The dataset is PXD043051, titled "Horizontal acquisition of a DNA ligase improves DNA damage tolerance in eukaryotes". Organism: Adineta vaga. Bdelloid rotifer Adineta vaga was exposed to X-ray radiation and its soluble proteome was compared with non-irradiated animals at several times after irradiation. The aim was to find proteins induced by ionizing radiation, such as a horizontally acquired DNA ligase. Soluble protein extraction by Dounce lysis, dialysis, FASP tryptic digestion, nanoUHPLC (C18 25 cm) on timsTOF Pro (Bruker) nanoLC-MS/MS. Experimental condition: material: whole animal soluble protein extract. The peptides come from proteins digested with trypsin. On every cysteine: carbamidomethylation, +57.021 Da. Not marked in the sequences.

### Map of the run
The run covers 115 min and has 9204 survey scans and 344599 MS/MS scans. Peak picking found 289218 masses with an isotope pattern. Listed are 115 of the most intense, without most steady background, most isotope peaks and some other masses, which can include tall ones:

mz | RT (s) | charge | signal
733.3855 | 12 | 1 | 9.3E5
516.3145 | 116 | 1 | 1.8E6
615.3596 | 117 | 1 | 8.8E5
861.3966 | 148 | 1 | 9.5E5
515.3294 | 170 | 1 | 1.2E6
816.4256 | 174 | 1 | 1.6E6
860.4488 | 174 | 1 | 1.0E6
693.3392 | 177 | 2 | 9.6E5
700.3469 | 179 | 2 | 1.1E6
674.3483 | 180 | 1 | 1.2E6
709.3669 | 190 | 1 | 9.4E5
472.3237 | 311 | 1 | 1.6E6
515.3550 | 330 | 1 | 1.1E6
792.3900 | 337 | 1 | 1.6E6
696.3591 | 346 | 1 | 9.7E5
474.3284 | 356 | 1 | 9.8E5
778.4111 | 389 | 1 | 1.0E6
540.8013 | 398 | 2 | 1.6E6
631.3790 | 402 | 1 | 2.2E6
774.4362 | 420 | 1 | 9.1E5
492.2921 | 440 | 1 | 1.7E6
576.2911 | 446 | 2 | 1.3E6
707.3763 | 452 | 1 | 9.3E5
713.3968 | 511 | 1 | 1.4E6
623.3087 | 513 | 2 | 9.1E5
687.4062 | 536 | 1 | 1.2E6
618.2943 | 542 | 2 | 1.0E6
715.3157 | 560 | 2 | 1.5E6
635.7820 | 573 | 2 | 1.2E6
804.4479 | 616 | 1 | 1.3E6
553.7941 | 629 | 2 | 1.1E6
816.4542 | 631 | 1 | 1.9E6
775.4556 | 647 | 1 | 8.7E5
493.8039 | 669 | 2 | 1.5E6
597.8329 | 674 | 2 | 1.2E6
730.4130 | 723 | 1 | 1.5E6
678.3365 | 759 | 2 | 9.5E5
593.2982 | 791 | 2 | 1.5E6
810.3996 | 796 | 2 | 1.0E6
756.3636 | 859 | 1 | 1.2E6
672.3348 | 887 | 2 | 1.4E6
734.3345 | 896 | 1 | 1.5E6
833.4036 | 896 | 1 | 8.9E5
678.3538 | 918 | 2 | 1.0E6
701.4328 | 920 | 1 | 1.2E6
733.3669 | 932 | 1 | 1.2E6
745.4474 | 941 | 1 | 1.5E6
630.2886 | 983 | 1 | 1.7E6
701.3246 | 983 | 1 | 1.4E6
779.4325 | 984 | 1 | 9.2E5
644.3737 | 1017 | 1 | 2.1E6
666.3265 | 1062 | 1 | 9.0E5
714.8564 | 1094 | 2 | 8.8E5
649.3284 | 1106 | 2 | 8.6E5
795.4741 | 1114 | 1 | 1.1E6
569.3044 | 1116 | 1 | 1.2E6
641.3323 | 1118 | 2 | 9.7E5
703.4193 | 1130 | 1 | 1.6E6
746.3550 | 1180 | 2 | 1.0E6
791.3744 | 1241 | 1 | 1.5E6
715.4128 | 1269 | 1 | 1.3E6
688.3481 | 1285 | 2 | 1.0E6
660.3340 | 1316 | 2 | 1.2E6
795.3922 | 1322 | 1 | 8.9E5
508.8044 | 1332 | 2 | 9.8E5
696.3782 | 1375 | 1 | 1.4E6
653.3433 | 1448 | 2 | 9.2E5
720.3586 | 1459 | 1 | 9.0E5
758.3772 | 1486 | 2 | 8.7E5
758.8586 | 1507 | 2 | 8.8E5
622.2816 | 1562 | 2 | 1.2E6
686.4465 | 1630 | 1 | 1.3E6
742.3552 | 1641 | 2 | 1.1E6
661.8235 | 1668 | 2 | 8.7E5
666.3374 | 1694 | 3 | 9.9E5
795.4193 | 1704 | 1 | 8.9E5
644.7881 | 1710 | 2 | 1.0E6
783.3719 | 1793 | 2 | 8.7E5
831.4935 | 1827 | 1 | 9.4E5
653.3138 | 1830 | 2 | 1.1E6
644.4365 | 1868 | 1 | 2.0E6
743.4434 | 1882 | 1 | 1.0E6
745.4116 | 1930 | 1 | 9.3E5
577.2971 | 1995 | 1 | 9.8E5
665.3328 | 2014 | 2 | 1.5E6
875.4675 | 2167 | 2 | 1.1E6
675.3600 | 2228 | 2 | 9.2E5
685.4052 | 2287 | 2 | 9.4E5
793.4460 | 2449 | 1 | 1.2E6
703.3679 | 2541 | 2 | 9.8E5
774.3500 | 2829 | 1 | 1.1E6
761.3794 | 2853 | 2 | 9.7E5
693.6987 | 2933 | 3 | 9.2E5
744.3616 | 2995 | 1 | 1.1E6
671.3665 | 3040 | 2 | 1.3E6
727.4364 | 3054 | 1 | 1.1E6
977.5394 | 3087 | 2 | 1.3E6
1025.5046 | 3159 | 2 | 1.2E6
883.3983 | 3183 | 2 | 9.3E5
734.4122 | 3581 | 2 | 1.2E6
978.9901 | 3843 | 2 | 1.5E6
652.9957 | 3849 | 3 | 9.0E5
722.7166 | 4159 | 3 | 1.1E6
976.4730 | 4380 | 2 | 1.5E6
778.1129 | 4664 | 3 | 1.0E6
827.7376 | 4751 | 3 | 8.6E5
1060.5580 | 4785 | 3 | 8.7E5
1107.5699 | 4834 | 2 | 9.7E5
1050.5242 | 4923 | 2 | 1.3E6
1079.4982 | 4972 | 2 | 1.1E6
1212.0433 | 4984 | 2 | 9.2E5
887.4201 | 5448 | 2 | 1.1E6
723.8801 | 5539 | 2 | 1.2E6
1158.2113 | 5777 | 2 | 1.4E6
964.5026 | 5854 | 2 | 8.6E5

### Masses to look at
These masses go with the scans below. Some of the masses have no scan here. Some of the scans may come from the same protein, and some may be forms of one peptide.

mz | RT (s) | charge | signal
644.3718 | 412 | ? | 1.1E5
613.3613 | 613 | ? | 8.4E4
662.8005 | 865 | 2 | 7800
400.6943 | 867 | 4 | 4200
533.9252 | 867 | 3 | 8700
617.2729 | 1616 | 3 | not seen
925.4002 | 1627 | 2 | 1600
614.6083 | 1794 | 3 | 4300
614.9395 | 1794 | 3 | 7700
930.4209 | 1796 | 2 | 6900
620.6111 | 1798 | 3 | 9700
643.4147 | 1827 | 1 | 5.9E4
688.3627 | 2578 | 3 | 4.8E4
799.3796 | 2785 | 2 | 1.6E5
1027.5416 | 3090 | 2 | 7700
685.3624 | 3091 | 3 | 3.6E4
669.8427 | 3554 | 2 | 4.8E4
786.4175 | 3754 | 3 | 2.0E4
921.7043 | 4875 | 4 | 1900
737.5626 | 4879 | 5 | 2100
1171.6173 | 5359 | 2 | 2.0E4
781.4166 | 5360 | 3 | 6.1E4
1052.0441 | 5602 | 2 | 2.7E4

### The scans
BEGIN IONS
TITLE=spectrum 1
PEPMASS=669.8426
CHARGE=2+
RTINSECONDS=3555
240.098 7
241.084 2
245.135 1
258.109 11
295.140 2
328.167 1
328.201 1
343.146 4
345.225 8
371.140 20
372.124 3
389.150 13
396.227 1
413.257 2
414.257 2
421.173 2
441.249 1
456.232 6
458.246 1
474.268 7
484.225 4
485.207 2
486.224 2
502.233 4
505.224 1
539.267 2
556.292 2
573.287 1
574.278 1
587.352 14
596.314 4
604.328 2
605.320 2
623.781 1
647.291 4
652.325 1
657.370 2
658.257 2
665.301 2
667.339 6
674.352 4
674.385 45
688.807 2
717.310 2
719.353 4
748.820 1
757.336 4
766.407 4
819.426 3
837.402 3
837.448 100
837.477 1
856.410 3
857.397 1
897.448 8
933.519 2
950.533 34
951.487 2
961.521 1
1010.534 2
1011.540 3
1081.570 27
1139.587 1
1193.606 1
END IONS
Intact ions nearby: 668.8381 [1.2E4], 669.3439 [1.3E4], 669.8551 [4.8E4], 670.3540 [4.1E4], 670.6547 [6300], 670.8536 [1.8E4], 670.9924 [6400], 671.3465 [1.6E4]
Assignments:
240.10 b2-H2O+
241.08 b2-NH3+
245.14 MI internal
258.11 b2+
328.20 y3-NH3+
345.23 y3+
371.14 b3-H2O+
372.12 b3-NH3+
389.15 b3+
474.27 y4+
484.23 b4-H2O+
485.21 b4-NH3+
502.23 b4+
587.35 y5+
596.31 y10-H2O++
605.32 y10++
647.29 b5-H2O+
665.30 b5+
674.39 y6+
837.45 y7+
950.53 y8+
1081.57 y9+
Best candidate: EQMIYSIEGLR (0.99)
From: Ubiquinol cytochrome c reductase (B3G4T7, Adineta vaga)
Probable second peptide in the scan: GAAGALMVYDITR [z=2] - b6+ 441.25, y5+ 667.34, y6+ 766.41, y7+ 897.45, y8+ 1010.53

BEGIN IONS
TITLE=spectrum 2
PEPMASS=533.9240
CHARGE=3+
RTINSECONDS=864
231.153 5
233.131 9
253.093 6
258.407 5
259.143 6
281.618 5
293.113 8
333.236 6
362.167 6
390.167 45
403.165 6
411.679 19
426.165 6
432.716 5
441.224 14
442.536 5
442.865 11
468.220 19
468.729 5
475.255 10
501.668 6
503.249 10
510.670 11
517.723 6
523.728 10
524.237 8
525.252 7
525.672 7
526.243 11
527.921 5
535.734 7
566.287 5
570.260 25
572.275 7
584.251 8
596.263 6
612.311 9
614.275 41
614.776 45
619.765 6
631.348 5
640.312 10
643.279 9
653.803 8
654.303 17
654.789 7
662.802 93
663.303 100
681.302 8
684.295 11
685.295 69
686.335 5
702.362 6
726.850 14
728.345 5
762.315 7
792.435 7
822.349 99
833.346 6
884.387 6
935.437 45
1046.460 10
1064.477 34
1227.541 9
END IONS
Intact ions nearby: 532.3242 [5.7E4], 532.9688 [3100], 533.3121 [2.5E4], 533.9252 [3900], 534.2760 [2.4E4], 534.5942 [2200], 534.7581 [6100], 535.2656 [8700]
Assignments:
253.09 HD internal
259.14 b2-NH3+
293.11 YE internal
390.17 PYE internal
403.17 y6-NH3++
411.68 y6++
441.22 y3+
468.22 y7++
503.25 PYEI internal
527.92 p-H2O+++
570.26 y4+
614.28 y9++
614.78 y9++ M+1
640.31 PYEIH internal
653.80 y10-H2O++
662.80 y10++
663.30 y10++ M+1
685.30 y5+
726.85 y11++
822.35 y6+
935.44 y7+
1046.46 y8-H2O+
1064.48 y8+
1227.54 y9+
Best candidate: FKPYEIHDEHER (0.99)
From: Ubiquinol cytochrome c reductase (B3G4T7, Adineta vaga)

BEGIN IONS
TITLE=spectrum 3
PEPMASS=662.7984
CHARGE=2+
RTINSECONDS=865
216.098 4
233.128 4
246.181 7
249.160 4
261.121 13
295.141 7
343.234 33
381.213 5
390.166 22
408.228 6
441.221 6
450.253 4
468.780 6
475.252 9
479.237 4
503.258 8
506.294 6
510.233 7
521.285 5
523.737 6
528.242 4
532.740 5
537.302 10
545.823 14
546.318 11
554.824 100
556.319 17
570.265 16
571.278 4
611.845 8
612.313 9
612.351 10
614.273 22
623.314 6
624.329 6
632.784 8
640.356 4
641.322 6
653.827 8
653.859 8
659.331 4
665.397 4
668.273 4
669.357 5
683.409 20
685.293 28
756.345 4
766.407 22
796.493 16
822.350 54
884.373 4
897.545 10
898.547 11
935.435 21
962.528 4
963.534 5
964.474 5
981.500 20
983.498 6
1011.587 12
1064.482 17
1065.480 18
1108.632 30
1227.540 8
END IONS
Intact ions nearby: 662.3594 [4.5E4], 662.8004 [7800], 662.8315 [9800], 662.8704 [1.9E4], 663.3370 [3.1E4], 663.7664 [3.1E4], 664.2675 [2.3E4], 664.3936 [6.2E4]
Compared with scan 2, this peptide measures about 275.17 Da lighter. The peaks in common include that scan's y3+, y4+, y5+, y6+, y7+, y8+, y9+ and y9++.
Assignments:
233.13 a2+
261.12 b2+
390.17 b3+
441.22 y3+
475.25 a4+
503.26 b4+
523.74 y8-H2O++
532.74 y8++
570.27 y4+
614.27 y9++
668.27 y5-NH3+
685.29 y5+
822.35 y6+
884.37 b7+
935.44 y7+
1064.48 y8+
1065.48 y8+ M+1
1227.54 y9+
Best candidate: PYEIHDEHER (0.99)
From: Ubiquinol cytochrome c reductase (B3G4T7, Adineta vaga)

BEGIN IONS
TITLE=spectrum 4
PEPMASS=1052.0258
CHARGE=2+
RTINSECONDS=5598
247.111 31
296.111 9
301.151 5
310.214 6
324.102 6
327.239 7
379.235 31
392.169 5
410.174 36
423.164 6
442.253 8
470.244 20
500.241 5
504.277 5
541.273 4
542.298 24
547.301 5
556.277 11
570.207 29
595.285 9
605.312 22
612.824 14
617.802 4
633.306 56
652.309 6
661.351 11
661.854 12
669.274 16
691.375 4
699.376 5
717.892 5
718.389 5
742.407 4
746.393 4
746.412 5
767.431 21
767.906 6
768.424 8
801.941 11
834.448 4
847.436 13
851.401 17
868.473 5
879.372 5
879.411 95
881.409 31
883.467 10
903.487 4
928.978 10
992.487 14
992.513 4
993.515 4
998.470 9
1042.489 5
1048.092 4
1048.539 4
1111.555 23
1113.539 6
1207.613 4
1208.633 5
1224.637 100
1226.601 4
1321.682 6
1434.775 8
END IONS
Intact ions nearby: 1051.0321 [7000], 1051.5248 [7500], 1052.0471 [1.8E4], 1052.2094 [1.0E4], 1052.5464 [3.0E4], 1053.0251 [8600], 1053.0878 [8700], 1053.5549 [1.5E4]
Assignments:
247.11 y2+
310.21 PIV internal
324.10 CY internal
410.17 y3+
470.24 PIVC internal
556.28 b10++
570.21 y4+
595.29 b5+
612.82 b11++
633.31 PIVCY internal
652.31 b6+
661.35 b12++
661.85 b12++ M+1
669.27 y5+
717.89 b13++
718.39 b13++ M+1
767.43 b14++
847.44 b15++
851.40 b8+
879.41 y7+
928.98 b16++
992.49 y8+
998.47 b9+
1111.56 b10+
1207.61 b11-NH3+
1224.64 b11+
1321.68 b12+
1434.78 b13+
Best candidate: NELTHGAQFLIPIVCYPM (0.99)
From: Ubiquinol cytochrome c reductase (B3G4T7, Adineta vaga)

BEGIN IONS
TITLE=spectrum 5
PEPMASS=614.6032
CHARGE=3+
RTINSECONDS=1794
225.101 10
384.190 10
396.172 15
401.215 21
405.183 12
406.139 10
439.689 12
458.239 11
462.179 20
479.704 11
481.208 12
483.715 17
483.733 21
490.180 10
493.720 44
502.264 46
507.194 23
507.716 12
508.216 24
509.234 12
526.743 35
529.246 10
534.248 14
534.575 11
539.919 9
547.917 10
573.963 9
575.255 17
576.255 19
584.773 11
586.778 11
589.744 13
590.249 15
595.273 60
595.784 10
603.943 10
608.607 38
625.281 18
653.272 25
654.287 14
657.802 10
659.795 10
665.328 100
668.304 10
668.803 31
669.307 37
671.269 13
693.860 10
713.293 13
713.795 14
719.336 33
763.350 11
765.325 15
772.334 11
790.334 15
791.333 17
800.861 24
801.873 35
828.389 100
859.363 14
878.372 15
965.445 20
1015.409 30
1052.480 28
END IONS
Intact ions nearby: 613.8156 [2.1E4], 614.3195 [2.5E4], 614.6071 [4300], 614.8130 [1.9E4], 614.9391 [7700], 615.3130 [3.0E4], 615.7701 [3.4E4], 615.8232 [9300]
Assignments: none
Best candidate: not identified

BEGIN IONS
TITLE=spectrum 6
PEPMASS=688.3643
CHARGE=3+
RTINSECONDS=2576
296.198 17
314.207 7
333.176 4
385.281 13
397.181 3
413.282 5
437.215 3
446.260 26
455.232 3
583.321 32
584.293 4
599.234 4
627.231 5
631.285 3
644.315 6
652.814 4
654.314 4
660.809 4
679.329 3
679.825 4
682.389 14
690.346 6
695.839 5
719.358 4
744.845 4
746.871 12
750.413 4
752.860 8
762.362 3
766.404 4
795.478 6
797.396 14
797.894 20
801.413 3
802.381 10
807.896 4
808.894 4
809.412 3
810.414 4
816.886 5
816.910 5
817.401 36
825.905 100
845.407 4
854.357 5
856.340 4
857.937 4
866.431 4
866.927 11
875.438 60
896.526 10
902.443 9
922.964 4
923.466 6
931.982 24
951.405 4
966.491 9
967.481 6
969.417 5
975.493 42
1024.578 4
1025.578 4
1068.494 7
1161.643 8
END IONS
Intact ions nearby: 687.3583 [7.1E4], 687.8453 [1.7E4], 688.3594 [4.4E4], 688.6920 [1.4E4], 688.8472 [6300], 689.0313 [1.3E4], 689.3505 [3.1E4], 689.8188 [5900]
Assignments:
296.20 b3-H2O+
314.21 b3+
333.18 y3+
385.28 a4+
413.28 b4+
437.22 HLAD internal
446.26 y4+
583.32 y5+
584.29 b11++
682.39 y6+
746.87 y13++
795.48 y7+
797.40 y14++
797.89 y14++ M+1
809.41 b15++
816.91 y15-H2O++
817.40 y15-NH3++
825.91 y15++
866.43 y16-H2O++
866.93 y16-NH3++
875.44 y16++
896.53 y8+
902.44 b9+
922.96 y17-H2O++
923.47 y17-NH3++
931.98 y17++
966.49 y18-H2O++
975.49 y18++
1024.58 y9+
1025.58 y9+ M+1
1161.64 y10+
Best candidate: ISLVGTGCNHQTLVHLADK (0.99)
From: Ubiquinol cytochrome c reductase (B3G4T7, Adineta vaga)

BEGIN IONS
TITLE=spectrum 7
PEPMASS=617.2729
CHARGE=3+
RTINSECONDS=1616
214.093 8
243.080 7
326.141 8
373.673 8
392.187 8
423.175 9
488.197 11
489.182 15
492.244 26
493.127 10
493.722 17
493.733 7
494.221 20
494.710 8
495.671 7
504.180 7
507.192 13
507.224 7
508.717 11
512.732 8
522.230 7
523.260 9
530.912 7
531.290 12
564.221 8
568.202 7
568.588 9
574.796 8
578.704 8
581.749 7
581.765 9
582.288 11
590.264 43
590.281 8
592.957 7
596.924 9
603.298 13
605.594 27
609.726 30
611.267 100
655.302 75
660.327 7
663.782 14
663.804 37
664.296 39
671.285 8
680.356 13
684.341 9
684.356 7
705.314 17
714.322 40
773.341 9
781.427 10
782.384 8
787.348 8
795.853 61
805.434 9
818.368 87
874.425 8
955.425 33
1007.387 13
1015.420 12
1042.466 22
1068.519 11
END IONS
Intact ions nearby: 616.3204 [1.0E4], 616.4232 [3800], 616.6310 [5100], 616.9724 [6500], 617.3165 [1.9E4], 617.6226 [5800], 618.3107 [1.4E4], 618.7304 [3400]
Assignments:
243.08 b2-NH3+
423.18 b3+
492.24 y4+
507.19 b4-NH3+
512.73 y8-H2O++
581.75 y9-NH3++
590.26 y9++
611.27 p-H2O+++
655.30 y5+
663.80 y10++
671.29 b5+
705.31 y11-H2O++
714.32 y11++
787.35 y12-NH3++
795.85 y12++
818.37 y6+
955.43 y7+
1015.42 b8-NH3+
1042.47 y8+
Best candidate: QMYTFHSHYYTSER (0.99)
From: Ubiquinol cytochrome c reductase (B3G4T7, Adineta vaga)

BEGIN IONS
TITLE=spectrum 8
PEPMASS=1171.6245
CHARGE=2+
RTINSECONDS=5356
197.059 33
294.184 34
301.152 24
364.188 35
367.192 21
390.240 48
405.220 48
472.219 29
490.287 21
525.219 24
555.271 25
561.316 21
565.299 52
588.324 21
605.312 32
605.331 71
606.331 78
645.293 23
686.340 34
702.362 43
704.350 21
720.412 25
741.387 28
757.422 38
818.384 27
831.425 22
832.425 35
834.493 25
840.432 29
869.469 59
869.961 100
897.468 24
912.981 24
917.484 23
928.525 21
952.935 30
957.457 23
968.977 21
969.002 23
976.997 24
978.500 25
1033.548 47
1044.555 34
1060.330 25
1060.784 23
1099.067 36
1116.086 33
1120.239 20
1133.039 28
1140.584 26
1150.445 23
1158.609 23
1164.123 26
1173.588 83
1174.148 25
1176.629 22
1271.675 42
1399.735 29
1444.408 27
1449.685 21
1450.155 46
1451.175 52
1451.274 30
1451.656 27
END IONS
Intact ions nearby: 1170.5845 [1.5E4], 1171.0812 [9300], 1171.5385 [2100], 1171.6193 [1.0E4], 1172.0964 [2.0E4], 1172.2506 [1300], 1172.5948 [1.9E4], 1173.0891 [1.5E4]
Assignments:
294.18 y2+
390.24 b3+
565.30 y5+
605.33 b5+
702.36 y6+
831.43 b7+
869.47 y15++
912.98 y16++
928.53 y8+
977.00 y17++
1033.55 y18++
1140.58 y10-NH3+
Best candidate: LYLQSPELQLNDLLHEAAFK (0.90)
From: Ubiquinol cytochrome c reductase (B3G4T7, Adineta vaga)

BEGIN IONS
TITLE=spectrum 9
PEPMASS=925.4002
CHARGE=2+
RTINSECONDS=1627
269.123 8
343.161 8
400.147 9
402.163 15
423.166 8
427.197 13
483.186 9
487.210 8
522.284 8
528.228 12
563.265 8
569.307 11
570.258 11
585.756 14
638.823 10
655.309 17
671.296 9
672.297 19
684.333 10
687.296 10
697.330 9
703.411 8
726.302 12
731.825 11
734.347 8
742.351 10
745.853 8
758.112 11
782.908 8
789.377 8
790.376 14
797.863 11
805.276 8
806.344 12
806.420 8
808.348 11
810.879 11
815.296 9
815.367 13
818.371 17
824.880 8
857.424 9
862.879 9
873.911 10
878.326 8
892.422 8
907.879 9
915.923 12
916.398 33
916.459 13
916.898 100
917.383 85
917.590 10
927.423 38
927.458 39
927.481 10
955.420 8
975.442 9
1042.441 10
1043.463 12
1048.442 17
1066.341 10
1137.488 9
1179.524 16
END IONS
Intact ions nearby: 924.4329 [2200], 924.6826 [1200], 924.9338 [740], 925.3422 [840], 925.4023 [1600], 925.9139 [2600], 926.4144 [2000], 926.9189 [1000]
The same neutral mass as scan 7, in a different charge state and at about the same time. Shared peaks include that scan's b3+, b5+, y5+, y6+ and y7+.
Assignments:
423.17 b3+
655.31 y5+
671.30 b5+
808.35 b6+
818.37 y6+
916.40 p-H2O++
916.90 p-NH3++
955.42 y7+
1042.44 y8+
1179.52 y9+
Best candidate: QMYTFHSHYYTSER (0.90)
From: Ubiquinol cytochrome c reductase (B3G4T7, Adineta vaga)

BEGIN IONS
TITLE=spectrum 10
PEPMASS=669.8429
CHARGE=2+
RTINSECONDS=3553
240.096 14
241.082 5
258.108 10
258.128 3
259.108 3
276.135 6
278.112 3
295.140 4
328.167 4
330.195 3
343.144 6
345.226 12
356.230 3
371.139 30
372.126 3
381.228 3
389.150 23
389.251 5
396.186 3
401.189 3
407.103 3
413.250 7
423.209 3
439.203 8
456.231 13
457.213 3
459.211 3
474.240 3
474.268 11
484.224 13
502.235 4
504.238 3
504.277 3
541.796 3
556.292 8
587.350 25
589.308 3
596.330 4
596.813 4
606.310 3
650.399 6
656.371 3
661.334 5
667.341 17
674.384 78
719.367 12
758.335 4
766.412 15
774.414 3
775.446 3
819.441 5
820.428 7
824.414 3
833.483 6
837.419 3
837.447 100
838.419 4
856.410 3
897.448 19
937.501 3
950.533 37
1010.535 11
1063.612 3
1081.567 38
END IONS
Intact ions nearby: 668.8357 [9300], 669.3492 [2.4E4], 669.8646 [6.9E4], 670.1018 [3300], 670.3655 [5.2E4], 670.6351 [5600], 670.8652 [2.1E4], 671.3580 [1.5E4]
The same precursor as scan 1 and at about the same time. Shared peaks include scan 1's b4+, y3+, y4+, y5+, y6+, y7+, y8+ and y9+.
Assignments:
240.10 b2-H2O+
241.08 b2-NH3+
258.11 b2+
345.23 y3+
371.14 b3-H2O+
372.13 b3-NH3+
389.15 b3+
474.24 a4+
474.27 y4+
484.22 b4-H2O+
502.24 b4+
587.35 y5+
596.81 y10-NH3++
656.37 y6-H2O+
661.33 p-NH3++
674.38 y6+
819.44 y7-H2O+
820.43 y7-NH3+
837.45 y7+
950.53 y8+
1081.57 y9+
Best candidate: EQMIYSIEGLR (0.99)
From: Ubiquinol cytochrome c reductase (B3G4T7, Adineta vaga)
Probable second peptide in the scan: GAAGALMVYDITR [z=2] - y3+ 389.25, y4+ 504.28, y5+ 667.34, y6+ 766.41, y7+ 897.45, y8+ 1010.54

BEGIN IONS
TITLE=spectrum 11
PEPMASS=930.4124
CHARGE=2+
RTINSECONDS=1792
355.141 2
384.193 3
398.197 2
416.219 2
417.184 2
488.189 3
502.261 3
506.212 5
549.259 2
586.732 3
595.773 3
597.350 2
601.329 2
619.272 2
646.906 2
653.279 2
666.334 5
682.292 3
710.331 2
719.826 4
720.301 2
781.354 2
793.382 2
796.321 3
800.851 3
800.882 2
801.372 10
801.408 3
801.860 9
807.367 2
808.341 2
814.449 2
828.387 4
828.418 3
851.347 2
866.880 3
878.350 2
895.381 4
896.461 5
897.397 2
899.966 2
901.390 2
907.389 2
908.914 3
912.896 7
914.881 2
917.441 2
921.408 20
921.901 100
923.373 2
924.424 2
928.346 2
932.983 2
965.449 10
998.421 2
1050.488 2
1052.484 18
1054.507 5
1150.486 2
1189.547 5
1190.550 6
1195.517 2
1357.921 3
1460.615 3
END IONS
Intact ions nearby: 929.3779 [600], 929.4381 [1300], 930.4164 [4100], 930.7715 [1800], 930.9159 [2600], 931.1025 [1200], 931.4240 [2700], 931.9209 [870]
Assignments:
384.19 y3-NH3+
502.26 y4+
506.21 b4-H2O+
653.28 b5-H2O+
710.33 y11-H2O++
800.85 y12++
808.34 b6+
828.39 y6+
878.35 b7-NH3+
895.38 b7+
921.41 p-H2O++
921.90 p-NH3++
965.45 y7+
1052.48 y8+
1189.55 y9+
1190.55 y9+ M+1
1195.52 b9+
Best candidate: QMYTFHSHYYTPER (0.99)
From: a variant or close relative of Ubiquinol cytochrome c reductase (B3G4T7, Adineta vaga)

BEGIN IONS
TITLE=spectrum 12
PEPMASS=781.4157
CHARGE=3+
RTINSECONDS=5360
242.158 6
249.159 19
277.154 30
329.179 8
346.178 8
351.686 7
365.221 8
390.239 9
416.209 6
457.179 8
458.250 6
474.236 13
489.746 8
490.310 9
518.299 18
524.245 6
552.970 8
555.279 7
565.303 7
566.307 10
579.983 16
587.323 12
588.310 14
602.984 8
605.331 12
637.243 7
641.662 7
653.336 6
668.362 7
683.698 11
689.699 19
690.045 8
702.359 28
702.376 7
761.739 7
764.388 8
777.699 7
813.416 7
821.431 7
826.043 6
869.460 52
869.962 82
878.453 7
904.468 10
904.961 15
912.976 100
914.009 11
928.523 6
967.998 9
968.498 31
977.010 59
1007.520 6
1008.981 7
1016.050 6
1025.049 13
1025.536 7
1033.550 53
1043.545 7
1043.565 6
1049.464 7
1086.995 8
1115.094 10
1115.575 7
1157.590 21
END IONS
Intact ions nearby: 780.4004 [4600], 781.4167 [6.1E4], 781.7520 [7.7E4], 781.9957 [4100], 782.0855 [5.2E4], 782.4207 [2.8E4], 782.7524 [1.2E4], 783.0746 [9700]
Same neutral mass as scan 8, at another charge and at about the same time. Recurring here: scan 8's b5+, y5+, y6+, y8+, y15++, y16++, y17++ and y18++.
Assignments:
249.16 a2+
277.15 b2+
351.69 y6++
365.22 y3+
390.24 b3+
518.30 b4+
565.30 y5+
587.32 b5-H2O+
588.31 b5-NH3+
605.33 b5+
702.36 y6+
702.38 b6+
813.42 b7-H2O+
869.46 y15++
869.96 y15++ M+1
904.47 y16-NH3++
912.98 y16++
928.52 y8+
968.00 y17-H2O++
968.50 y17-NH3++
977.01 y17++
1016.05 b18-H2O++
1025.05 b18++
1025.54 y9-H2O+
1033.55 y18++
1043.55 y9+
1115.09 y19++
1157.59 y10+
Best candidate: LYLQSPELQLNDLLHEAAFK (0.99)
From: Ubiquinol cytochrome c reductase (B3G4T7, Adineta vaga)

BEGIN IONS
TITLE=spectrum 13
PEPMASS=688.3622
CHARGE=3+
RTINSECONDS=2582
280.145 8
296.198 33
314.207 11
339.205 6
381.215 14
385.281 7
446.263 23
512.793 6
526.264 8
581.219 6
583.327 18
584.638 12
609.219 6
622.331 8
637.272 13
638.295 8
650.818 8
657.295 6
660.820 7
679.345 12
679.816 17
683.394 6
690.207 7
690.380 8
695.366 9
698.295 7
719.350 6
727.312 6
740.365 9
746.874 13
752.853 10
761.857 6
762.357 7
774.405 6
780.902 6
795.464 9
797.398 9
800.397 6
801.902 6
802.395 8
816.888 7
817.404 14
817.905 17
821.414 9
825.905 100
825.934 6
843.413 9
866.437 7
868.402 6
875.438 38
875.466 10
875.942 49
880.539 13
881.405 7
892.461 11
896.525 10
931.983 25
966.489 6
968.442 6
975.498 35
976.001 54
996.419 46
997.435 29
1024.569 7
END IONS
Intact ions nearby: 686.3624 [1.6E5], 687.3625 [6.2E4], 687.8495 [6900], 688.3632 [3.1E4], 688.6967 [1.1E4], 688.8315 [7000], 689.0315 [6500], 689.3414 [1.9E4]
The same precursor as scan 6 and at about the same time. The peaks in common include scan 6's y8+, y9+, y13++, y14++, y15++, y16++, y17++ and y18++.
Assignments:
296.20 b3-H2O+
314.21 b3+
446.26 y4+
512.79 y9++
583.33 y5+
746.87 y13++
795.46 y7+
797.40 y14++
800.40 b15-H2O++
816.89 y15-H2O++
817.40 y15-NH3++
817.91 y15-NH3++ M+1
825.91 y15++
866.44 y16-H2O++
875.44 y16++
875.94 y16++ M+1
892.46 b17-H2O++
896.53 y8+
931.98 y17++
966.49 y18-H2O++
975.50 y18++
976.00 y18++ M+1
1024.57 y9+
Best candidate: ISLVGTGCNHQTLVHLADK (0.99)
From: Ubiquinol cytochrome c reductase (B3G4T7, Adineta vaga)

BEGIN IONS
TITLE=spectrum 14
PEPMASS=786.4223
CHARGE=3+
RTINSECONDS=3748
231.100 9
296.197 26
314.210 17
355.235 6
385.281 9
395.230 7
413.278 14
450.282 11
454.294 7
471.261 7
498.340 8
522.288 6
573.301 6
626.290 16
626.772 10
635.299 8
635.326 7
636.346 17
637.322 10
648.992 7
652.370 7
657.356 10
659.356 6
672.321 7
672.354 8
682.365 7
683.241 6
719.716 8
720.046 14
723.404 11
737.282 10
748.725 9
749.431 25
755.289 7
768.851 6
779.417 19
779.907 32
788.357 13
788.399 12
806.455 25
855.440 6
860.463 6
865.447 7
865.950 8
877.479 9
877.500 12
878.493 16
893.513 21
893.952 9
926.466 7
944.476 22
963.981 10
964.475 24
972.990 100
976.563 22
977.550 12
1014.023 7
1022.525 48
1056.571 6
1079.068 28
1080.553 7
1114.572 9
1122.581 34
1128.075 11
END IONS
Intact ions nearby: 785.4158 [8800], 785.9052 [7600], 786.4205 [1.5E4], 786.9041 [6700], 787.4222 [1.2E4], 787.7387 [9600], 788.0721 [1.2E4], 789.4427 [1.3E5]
Assignments:
296.20 b3-H2O+
314.21 b3+
385.28 a4+
413.28 b4+
450.28 y3+
626.29 b12-NH3++
636.35 y5+
719.72 y19+++
720.05 y19+++ M+1
748.73 y20+++
749.43 y6+
788.40 b8+
860.46 y7-NH3+
865.45 y14++
865.95 y14++ M+1
877.48 y7+
893.95 y15++
944.48 y16++
963.98 y17-H2O++
964.48 y17-NH3++
972.99 y17++
976.56 y8+
1014.02 y18-NH3++
1022.53 y18++
1079.07 y19++
1122.58 y20++
Best candidate: ISLVGTGCNHQTLVQLADKFR (0.99)
From: a variant or close relative of Ubiquinol cytochrome c reductase (B3G4T7, Adineta vaga)

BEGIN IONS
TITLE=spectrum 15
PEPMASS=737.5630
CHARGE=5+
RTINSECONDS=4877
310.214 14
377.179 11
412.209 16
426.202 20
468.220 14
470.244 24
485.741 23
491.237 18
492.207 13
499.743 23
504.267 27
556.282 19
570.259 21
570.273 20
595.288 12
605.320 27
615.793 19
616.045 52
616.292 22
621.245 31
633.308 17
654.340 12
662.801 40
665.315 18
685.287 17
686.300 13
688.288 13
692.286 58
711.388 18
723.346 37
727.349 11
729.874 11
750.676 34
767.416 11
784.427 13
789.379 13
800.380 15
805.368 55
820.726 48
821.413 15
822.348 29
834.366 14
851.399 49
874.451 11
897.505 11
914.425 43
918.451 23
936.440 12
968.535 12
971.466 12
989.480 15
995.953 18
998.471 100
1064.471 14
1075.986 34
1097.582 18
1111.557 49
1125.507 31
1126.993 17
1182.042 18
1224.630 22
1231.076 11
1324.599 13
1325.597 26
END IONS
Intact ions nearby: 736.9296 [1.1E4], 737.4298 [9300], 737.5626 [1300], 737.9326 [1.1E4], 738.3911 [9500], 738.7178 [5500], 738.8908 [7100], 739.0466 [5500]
Against scan 4, the neutral mass is about 1580.74 Da heavier. The peaks in common include that scan's b5+, b8+, b9+, b10+, b10++, b11+ and b14++.
Assignments:
310.21 PIV internal
426.20 b8++
468.22 y7++
470.24 PIVC internal
499.74 b9++
504.27 PMFK internal
556.28 b10++
570.26 y4+
595.29 b5+
633.31 PIVCY internal
662.80 y10++
685.29 y5+
723.35 b7+
750.68 y17+++
767.42 b14++
800.38 y12++
820.73 y19+++
822.35 y6+
834.37 b8-NH3+
851.40 b8+
914.43 y14++
995.95 y15++
998.47 b9+
1064.47 y8+
1075.99 y16++
1111.56 b10+
1125.51 y17++
1182.04 y18++
1224.63 b11+
1324.60 y10+
Best candidate: NELTHGAQFLIPIVCYPMFKPYEIHDEHER (0.99)
From: Ubiquinol cytochrome c reductase (B3G4T7, Adineta vaga)

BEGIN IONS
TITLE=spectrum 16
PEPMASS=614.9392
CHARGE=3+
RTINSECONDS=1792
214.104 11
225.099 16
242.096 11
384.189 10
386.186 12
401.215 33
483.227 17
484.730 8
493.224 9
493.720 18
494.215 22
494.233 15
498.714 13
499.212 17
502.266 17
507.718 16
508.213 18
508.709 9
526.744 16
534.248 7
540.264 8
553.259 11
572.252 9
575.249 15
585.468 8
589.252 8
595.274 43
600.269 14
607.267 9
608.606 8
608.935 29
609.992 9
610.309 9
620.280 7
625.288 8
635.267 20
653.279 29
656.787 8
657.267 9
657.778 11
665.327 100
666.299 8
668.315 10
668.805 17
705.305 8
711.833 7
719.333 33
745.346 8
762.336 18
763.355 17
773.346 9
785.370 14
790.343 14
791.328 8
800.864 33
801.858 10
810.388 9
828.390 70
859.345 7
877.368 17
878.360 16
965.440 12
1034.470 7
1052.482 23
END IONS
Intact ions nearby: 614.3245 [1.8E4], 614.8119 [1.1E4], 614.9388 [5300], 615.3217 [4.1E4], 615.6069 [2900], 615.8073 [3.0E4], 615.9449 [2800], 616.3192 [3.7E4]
Compared with scan 11, the neutral mass is about 17.01 Da lighter. Shared peaks include that scan's y4+, y6+, y7+, y8+ and y12++. Shifted by that mass: scan 11's b6+ to 791.33, b7+ to 878.36.
Assignments:
225.10 HS internal
384.19 y3-NH3+
386.19 TFH internal
401.22 y3+
483.23 y7++
502.27 y4+
508.21 b8++
526.74 y8++
534.25 y12+++
595.27 y9++
608.94 p-H2O+++
665.33 y5+
668.81 y10++
719.33 y11++
791.33 b6+
800.86 y12++
810.39 y6-H2O+
828.39 y6+
878.36 b7+
965.44 y7+
1034.47 y8-H2O+
1052.48 y8+
Best candidate: [Gln->pyro-Glu]-QMYTFHSHYYTPER (0.99)
From: a variant or close relative of Ubiquinol cytochrome c reductase (B3G4T7, Adineta vaga)

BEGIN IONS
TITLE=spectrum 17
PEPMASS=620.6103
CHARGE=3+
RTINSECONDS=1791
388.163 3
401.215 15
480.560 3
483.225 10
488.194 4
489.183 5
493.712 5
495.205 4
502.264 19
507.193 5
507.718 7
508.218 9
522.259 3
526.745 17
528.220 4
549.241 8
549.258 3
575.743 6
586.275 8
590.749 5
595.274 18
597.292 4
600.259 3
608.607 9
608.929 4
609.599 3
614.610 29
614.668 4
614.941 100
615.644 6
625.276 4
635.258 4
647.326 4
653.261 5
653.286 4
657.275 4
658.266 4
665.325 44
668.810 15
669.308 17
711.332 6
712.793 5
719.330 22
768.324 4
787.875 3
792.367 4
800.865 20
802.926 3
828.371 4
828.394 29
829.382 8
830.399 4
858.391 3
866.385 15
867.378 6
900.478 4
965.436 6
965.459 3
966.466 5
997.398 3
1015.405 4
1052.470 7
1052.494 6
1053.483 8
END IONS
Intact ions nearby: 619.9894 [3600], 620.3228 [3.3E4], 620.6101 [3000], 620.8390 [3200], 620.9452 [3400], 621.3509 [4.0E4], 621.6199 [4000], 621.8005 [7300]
Same neutral mass as scan 11, at another charge and at about the same time. Shared peaks include that scan's y4+, y6+, y7+, y8+ and y12++.
Assignments:
388.16 SHY internal
401.22 y3+
483.23 y7++
502.26 y4+
507.19 b4-NH3+
507.72 b8-H2O++
526.75 y8++
586.28 y9-H2O++
595.27 y9++
614.61 p-H2O+++
614.94 p-NH3+++
647.33 y5-H2O+
653.29 b5-H2O+
665.33 y5+
668.81 y10++
669.31 y10++ M+1
719.33 y11++
800.87 y12++
828.39 y6+
866.39 y13++
965.44 y7+
1015.41 b8-NH3+
1052.47 y8+
Best candidate: QMYTFHSHYYTPER (0.99)
From: a variant or close relative of Ubiquinol cytochrome c reductase (B3G4T7, Adineta vaga)

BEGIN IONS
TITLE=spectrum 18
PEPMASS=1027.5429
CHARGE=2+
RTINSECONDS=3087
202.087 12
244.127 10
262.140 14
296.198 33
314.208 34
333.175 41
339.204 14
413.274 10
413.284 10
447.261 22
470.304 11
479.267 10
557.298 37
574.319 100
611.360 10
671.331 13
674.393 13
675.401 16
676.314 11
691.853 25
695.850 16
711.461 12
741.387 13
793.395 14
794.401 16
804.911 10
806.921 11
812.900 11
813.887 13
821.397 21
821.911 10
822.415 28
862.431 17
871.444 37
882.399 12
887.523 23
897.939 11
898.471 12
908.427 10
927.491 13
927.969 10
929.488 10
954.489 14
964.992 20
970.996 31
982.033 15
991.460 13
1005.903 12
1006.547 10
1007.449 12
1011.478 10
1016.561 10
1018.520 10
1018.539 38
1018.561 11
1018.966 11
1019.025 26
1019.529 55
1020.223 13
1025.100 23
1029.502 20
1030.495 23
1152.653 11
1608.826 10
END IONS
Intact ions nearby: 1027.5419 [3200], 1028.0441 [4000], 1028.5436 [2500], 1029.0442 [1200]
Against scan 14, this peptide measures about 303.17 Da lighter. Recurring here: scan 14's b3+ and b4+. Shifted by that mass, divided by the ion's charge: scan 14's y5+ to 333.18 (y3+ here), y7+ to 574.32 (y5+ here), y17++ to 821.40 (y15++ here), y19++ to 927.49 (y17++ here), y20++ to 971.00 (y18++ here).
Assignments:
244.13 y2-H2O+
262.14 y2+
296.20 b3-H2O+
314.21 b3+
333.18 y3+
413.27 b4+
470.30 b5+
557.30 y5-NH3+
574.32 y5+
804.91 b15++
812.90 y15-NH3++
821.40 y15++
862.43 y16-NH3++
887.52 y8+
927.49 y17++
954.49 b18++
971.00 y18++
1018.54 p-H2O++
1019.03 p-NH3++
1019.53 p-NH3++ M+1
1152.65 y10+
1608.83 b15+
Best candidate: ISLVGTGCNHQTLVQLADK (0.99)
From: a variant or close relative of Ubiquinol cytochrome c reductase (B3G4T7, Adineta vaga)

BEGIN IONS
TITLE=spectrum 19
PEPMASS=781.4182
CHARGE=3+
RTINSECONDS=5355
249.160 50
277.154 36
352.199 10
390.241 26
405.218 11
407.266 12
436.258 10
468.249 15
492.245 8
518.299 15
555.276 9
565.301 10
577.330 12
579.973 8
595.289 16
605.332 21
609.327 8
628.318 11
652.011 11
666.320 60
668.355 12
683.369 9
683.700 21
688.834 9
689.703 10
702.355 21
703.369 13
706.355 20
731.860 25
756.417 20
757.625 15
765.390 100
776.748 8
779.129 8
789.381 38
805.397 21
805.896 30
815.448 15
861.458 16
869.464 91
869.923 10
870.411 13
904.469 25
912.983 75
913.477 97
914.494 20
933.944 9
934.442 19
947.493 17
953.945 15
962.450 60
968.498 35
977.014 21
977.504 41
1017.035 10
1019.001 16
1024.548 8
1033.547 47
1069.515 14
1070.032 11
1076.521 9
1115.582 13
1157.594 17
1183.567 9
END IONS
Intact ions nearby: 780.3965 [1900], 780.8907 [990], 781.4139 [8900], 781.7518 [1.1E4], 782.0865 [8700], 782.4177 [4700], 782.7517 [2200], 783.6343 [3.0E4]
Same neutral mass as scan 8, at another charge and at about the same time. Shared peaks include scan 8's b3+, b5+, y5+, y6+, y15++, y16++, y17++ and y18++.
Assignments:
249.16 a2+
277.15 b2+
390.24 b3+
405.22 YLQ internal
436.26 y4+
468.25 PELQ internal
492.25 YLQS internal
518.30 b4+
565.30 y5+
605.33 b5+
702.36 y6+
756.42 y13++
815.45 y7+
869.46 y15++
904.47 y16-NH3++
912.98 y16++
913.48 y16++ M+1
968.50 y17-NH3++
977.01 y17++
1024.55 y18-H2O++
1033.55 y18++
1157.59 y10+
Best candidate: LYLQSPELQLNDLLHEAAFK (0.99)
From: Ubiquinol cytochrome c reductase (B3G4T7, Adineta vaga)

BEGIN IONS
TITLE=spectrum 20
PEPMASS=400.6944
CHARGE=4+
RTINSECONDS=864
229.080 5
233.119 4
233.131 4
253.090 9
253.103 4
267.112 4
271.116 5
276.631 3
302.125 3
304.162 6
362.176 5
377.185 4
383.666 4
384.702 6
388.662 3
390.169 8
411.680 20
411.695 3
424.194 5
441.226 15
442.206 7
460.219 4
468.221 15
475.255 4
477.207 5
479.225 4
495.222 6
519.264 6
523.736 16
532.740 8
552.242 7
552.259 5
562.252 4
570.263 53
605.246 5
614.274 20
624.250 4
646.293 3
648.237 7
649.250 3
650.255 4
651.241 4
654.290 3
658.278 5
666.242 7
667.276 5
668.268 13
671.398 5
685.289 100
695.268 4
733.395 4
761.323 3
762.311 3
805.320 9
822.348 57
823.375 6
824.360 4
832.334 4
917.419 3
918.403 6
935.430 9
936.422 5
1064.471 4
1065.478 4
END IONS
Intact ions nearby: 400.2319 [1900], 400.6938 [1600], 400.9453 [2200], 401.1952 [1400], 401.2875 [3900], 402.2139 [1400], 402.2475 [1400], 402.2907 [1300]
The same neutral mass as scan 2, at another charge and at about the same time. Recurring here: scan 2's y4+, y5+, y6+, y6++, y7+, y7++, y8+ and y9++.
Assignments:
276.63 y4-H2O++
304.16 y2+
390.17 PYE internal
411.68 y6++
424.19 y3-NH3+
441.23 y3+
442.21 y10+++
468.22 y7++
495.22 EIHD internal
519.26 b4-NH3+
523.74 y8-H2O++
532.74 y8++
552.26 y4-H2O+
570.26 y4+
614.27 y9++
654.29 y10-NH3++
667.28 y5-H2O+
668.27 y5-NH3+
685.29 y5+
805.32 y6-NH3+
822.35 y6+
917.42 y7-H2O+
918.40 y7-NH3+
935.43 y7+
1064.47 y8+
1065.48 y8+ M+1
Best candidate: FKPYEIHDEHER (0.99)
From: Ubiquinol cytochrome c reductase (B3G4T7, Adineta vaga)

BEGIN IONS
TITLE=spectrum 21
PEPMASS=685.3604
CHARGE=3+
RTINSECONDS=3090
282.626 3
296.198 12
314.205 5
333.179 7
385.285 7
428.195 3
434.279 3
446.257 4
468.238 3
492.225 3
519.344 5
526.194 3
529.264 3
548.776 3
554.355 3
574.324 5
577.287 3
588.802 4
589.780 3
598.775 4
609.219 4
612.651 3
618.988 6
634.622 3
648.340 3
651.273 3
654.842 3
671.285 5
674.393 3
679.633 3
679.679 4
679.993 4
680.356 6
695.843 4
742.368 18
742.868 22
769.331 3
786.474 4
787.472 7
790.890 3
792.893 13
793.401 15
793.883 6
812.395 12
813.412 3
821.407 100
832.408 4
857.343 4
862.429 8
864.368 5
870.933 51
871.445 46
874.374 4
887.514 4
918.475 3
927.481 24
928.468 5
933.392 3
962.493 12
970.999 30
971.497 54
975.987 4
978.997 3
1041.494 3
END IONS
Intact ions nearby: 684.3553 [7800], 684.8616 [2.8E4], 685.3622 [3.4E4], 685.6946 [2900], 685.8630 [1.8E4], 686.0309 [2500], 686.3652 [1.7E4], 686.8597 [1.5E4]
The same neutral mass as scan 18, in a different charge state and at about the same time. Shared peaks include that scan's b3+, y3+, y5+, y8+, y15++, y17++ and y18++.
Assignments:
296.20 b3-H2O+
314.21 b3+
333.18 y3+
446.26 y4+
574.32 y5+
679.68 p-NH3+++
742.37 y13++
742.87 y13++ M+1
786.47 y7+
792.89 y14++
793.40 y14++ M+1
812.40 y15-H2O++
821.41 y15++
862.43 y16-NH3++
870.93 y16++
887.51 y8+
918.48 y17-H2O++
927.48 y17++
962.49 y18-NH3++
971.00 y18++
971.50 y18++ M+1
Best candidate: ISLVGTGCNHQTLVQLADK (0.99)
From: a variant or close relative of Ubiquinol cytochrome c reductase (B3G4T7, Adineta vaga)

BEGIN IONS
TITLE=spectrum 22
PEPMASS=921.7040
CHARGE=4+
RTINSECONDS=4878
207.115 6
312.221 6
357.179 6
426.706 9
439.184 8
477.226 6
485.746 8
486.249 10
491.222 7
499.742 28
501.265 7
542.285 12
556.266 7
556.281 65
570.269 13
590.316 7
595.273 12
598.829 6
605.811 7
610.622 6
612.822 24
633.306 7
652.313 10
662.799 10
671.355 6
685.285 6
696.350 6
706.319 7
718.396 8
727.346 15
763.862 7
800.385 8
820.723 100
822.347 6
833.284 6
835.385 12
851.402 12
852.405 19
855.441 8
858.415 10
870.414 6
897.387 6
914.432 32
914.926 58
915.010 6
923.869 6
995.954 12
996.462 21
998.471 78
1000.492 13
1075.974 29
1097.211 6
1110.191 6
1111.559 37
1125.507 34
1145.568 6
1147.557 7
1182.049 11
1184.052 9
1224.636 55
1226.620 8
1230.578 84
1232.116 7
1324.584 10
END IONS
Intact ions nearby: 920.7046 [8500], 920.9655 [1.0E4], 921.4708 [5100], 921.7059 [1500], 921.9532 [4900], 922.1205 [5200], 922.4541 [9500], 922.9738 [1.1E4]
Same neutral mass as scan 15, in a different charge state and at about the same time. The peaks in common include that scan's y10++, y12++, y14++, y15++, y16++, y17++, y18++ and y19+++.
Assignments:
357.18 b3+
491.22 b9-NH3++
499.74 b9++
556.28 b10++
570.27 y4+
595.27 b5+
612.82 b11++
633.31 PIVCY internal
652.31 b6+
662.80 y10++
685.29 y5+
706.32 b7-NH3+
800.39 y12++
820.72 y19+++
822.35 y6+
851.40 b8+
858.42 y20+++
914.43 y14++
914.93 y14++ M+1
995.95 y15++
996.46 y15++ M+1
998.47 b9+
1000.49 b25+++
1075.97 y16++
1111.56 b10+
1125.51 y17++
1147.56 y28+++
1182.05 y18++
1224.64 b11+
1230.58 y19++
1324.58 y10+
Best candidate: NELTHGAQFLIPIVCYPMFKPYEIHDEHER (0.99)
From: Ubiquinol cytochrome c reductase (B3G4T7, Adineta vaga)

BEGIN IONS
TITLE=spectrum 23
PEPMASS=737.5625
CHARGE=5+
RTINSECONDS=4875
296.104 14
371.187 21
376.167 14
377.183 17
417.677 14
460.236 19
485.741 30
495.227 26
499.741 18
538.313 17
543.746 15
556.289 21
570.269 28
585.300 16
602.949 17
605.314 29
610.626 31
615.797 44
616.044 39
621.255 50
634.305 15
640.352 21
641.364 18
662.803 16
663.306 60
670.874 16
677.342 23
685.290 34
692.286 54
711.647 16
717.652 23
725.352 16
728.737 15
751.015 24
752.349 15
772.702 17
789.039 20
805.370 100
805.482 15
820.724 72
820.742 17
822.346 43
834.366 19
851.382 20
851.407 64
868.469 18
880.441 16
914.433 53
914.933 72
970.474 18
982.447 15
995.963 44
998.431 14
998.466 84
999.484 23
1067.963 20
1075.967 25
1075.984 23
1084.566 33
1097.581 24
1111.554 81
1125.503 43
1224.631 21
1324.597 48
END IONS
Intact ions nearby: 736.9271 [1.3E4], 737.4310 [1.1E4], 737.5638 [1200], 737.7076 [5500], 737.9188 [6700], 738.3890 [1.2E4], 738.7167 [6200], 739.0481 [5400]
The same precursor as scan 15 and at about the same time. Recurring here: that scan's y6+, y10+, y10++, y14++, y15++, y16++, y17++ and y19+++.
Assignments:
376.17 PMF internal
499.74 b9++
556.29 b10++
570.27 y4+
634.31 b6-H2O+
662.80 y10++
685.29 y5+
717.65 y16+++
820.72 y19+++
822.35 y6+
834.37 b8-NH3+
851.41 b8+
914.43 y14++
914.93 y14++ M+1
970.47 a9+
995.96 y15++
998.47 b9+
1075.97 y16++
1111.55 b10+
1125.50 y17++
1224.63 b11+
1324.60 y10+
Best candidate: NELTHGAQFLIPIVCYPMFKPYEIHDEHER (0.90)
From: Ubiquinol cytochrome c reductase (B3G4T7, Adineta vaga)

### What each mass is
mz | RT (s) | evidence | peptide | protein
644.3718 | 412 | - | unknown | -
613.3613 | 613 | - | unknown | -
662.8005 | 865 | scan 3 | PYEIHDEHER | Ubiquinol cytochrome c reductase (B3G4T7)
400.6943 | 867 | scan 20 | FKPYEIHDEHER | Ubiquinol cytochrome c reductase (B3G4T7)
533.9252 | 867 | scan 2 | FKPYEIHDEHER | Ubiquinol cytochrome c reductase (B3G4T7)
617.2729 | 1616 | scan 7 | QMYTFHSHYYTSER | Ubiquinol cytochrome c reductase (B3G4T7)
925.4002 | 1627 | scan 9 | QMYTFHSHYYTSER | Ubiquinol cytochrome c reductase (B3G4T7)
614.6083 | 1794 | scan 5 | unknown | -
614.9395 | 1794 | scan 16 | [Gln->pyro-Glu]-QMYTFHSHYYTPER | a variant or close relative of Ubiquinol cytochrome c reductase (B3G4T7)
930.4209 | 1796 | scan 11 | QMYTFHSHYYTPER | a variant or close relative of Ubiquinol cytochrome c reductase (B3G4T7)
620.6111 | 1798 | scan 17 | QMYTFHSHYYTPER | a variant or close relative of Ubiquinol cytochrome c reductase (B3G4T7)
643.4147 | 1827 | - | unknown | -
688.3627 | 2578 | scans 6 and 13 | ISLVGTGCNHQTLVHLADK | Ubiquinol cytochrome c reductase (B3G4T7)
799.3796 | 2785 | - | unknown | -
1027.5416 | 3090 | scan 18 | ISLVGTGCNHQTLVQLADK | a variant or close relative of Ubiquinol cytochrome c reductase (B3G4T7)
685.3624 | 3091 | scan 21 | ISLVGTGCNHQTLVQLADK | a variant or close relative of Ubiquinol cytochrome c reductase (B3G4T7)
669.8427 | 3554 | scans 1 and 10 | EQMIYSIEGLR | Ubiquinol cytochrome c reductase (B3G4T7)
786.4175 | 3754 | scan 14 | ISLVGTGCNHQTLVQLADKFR | a variant or close relative of Ubiquinol cytochrome c reductase (B3G4T7)
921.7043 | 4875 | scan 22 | NELTHGAQFLIPIVCYPMFKPYEIHDEHER | Ubiquinol cytochrome c reductase (B3G4T7)
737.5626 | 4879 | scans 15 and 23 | NELTHGAQFLIPIVCYPMFKPYEIHDEHER | Ubiquinol cytochrome c reductase (B3G4T7)
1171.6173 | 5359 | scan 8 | LYLQSPELQLNDLLHEAAFK | Ubiquinol cytochrome c reductase (B3G4T7)
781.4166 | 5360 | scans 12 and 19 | LYLQSPELQLNDLLHEAAFK | Ubiquinol cytochrome c reductase (B3G4T7)
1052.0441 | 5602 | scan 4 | NELTHGAQFLIPIVCYPM | Ubiquinol cytochrome c reductase (B3G4T7)

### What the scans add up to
- Scans 1, 2, 3, 4, 6, 7, 8, 9, 10, 11, 12, 13, 14, 15, 16, 17, 18, 19, 20, 21, 22 and 23: 11 peptides of Ubiquinol cytochrome c reductase (B3G4T7, Adineta vaga) or of its close relatives.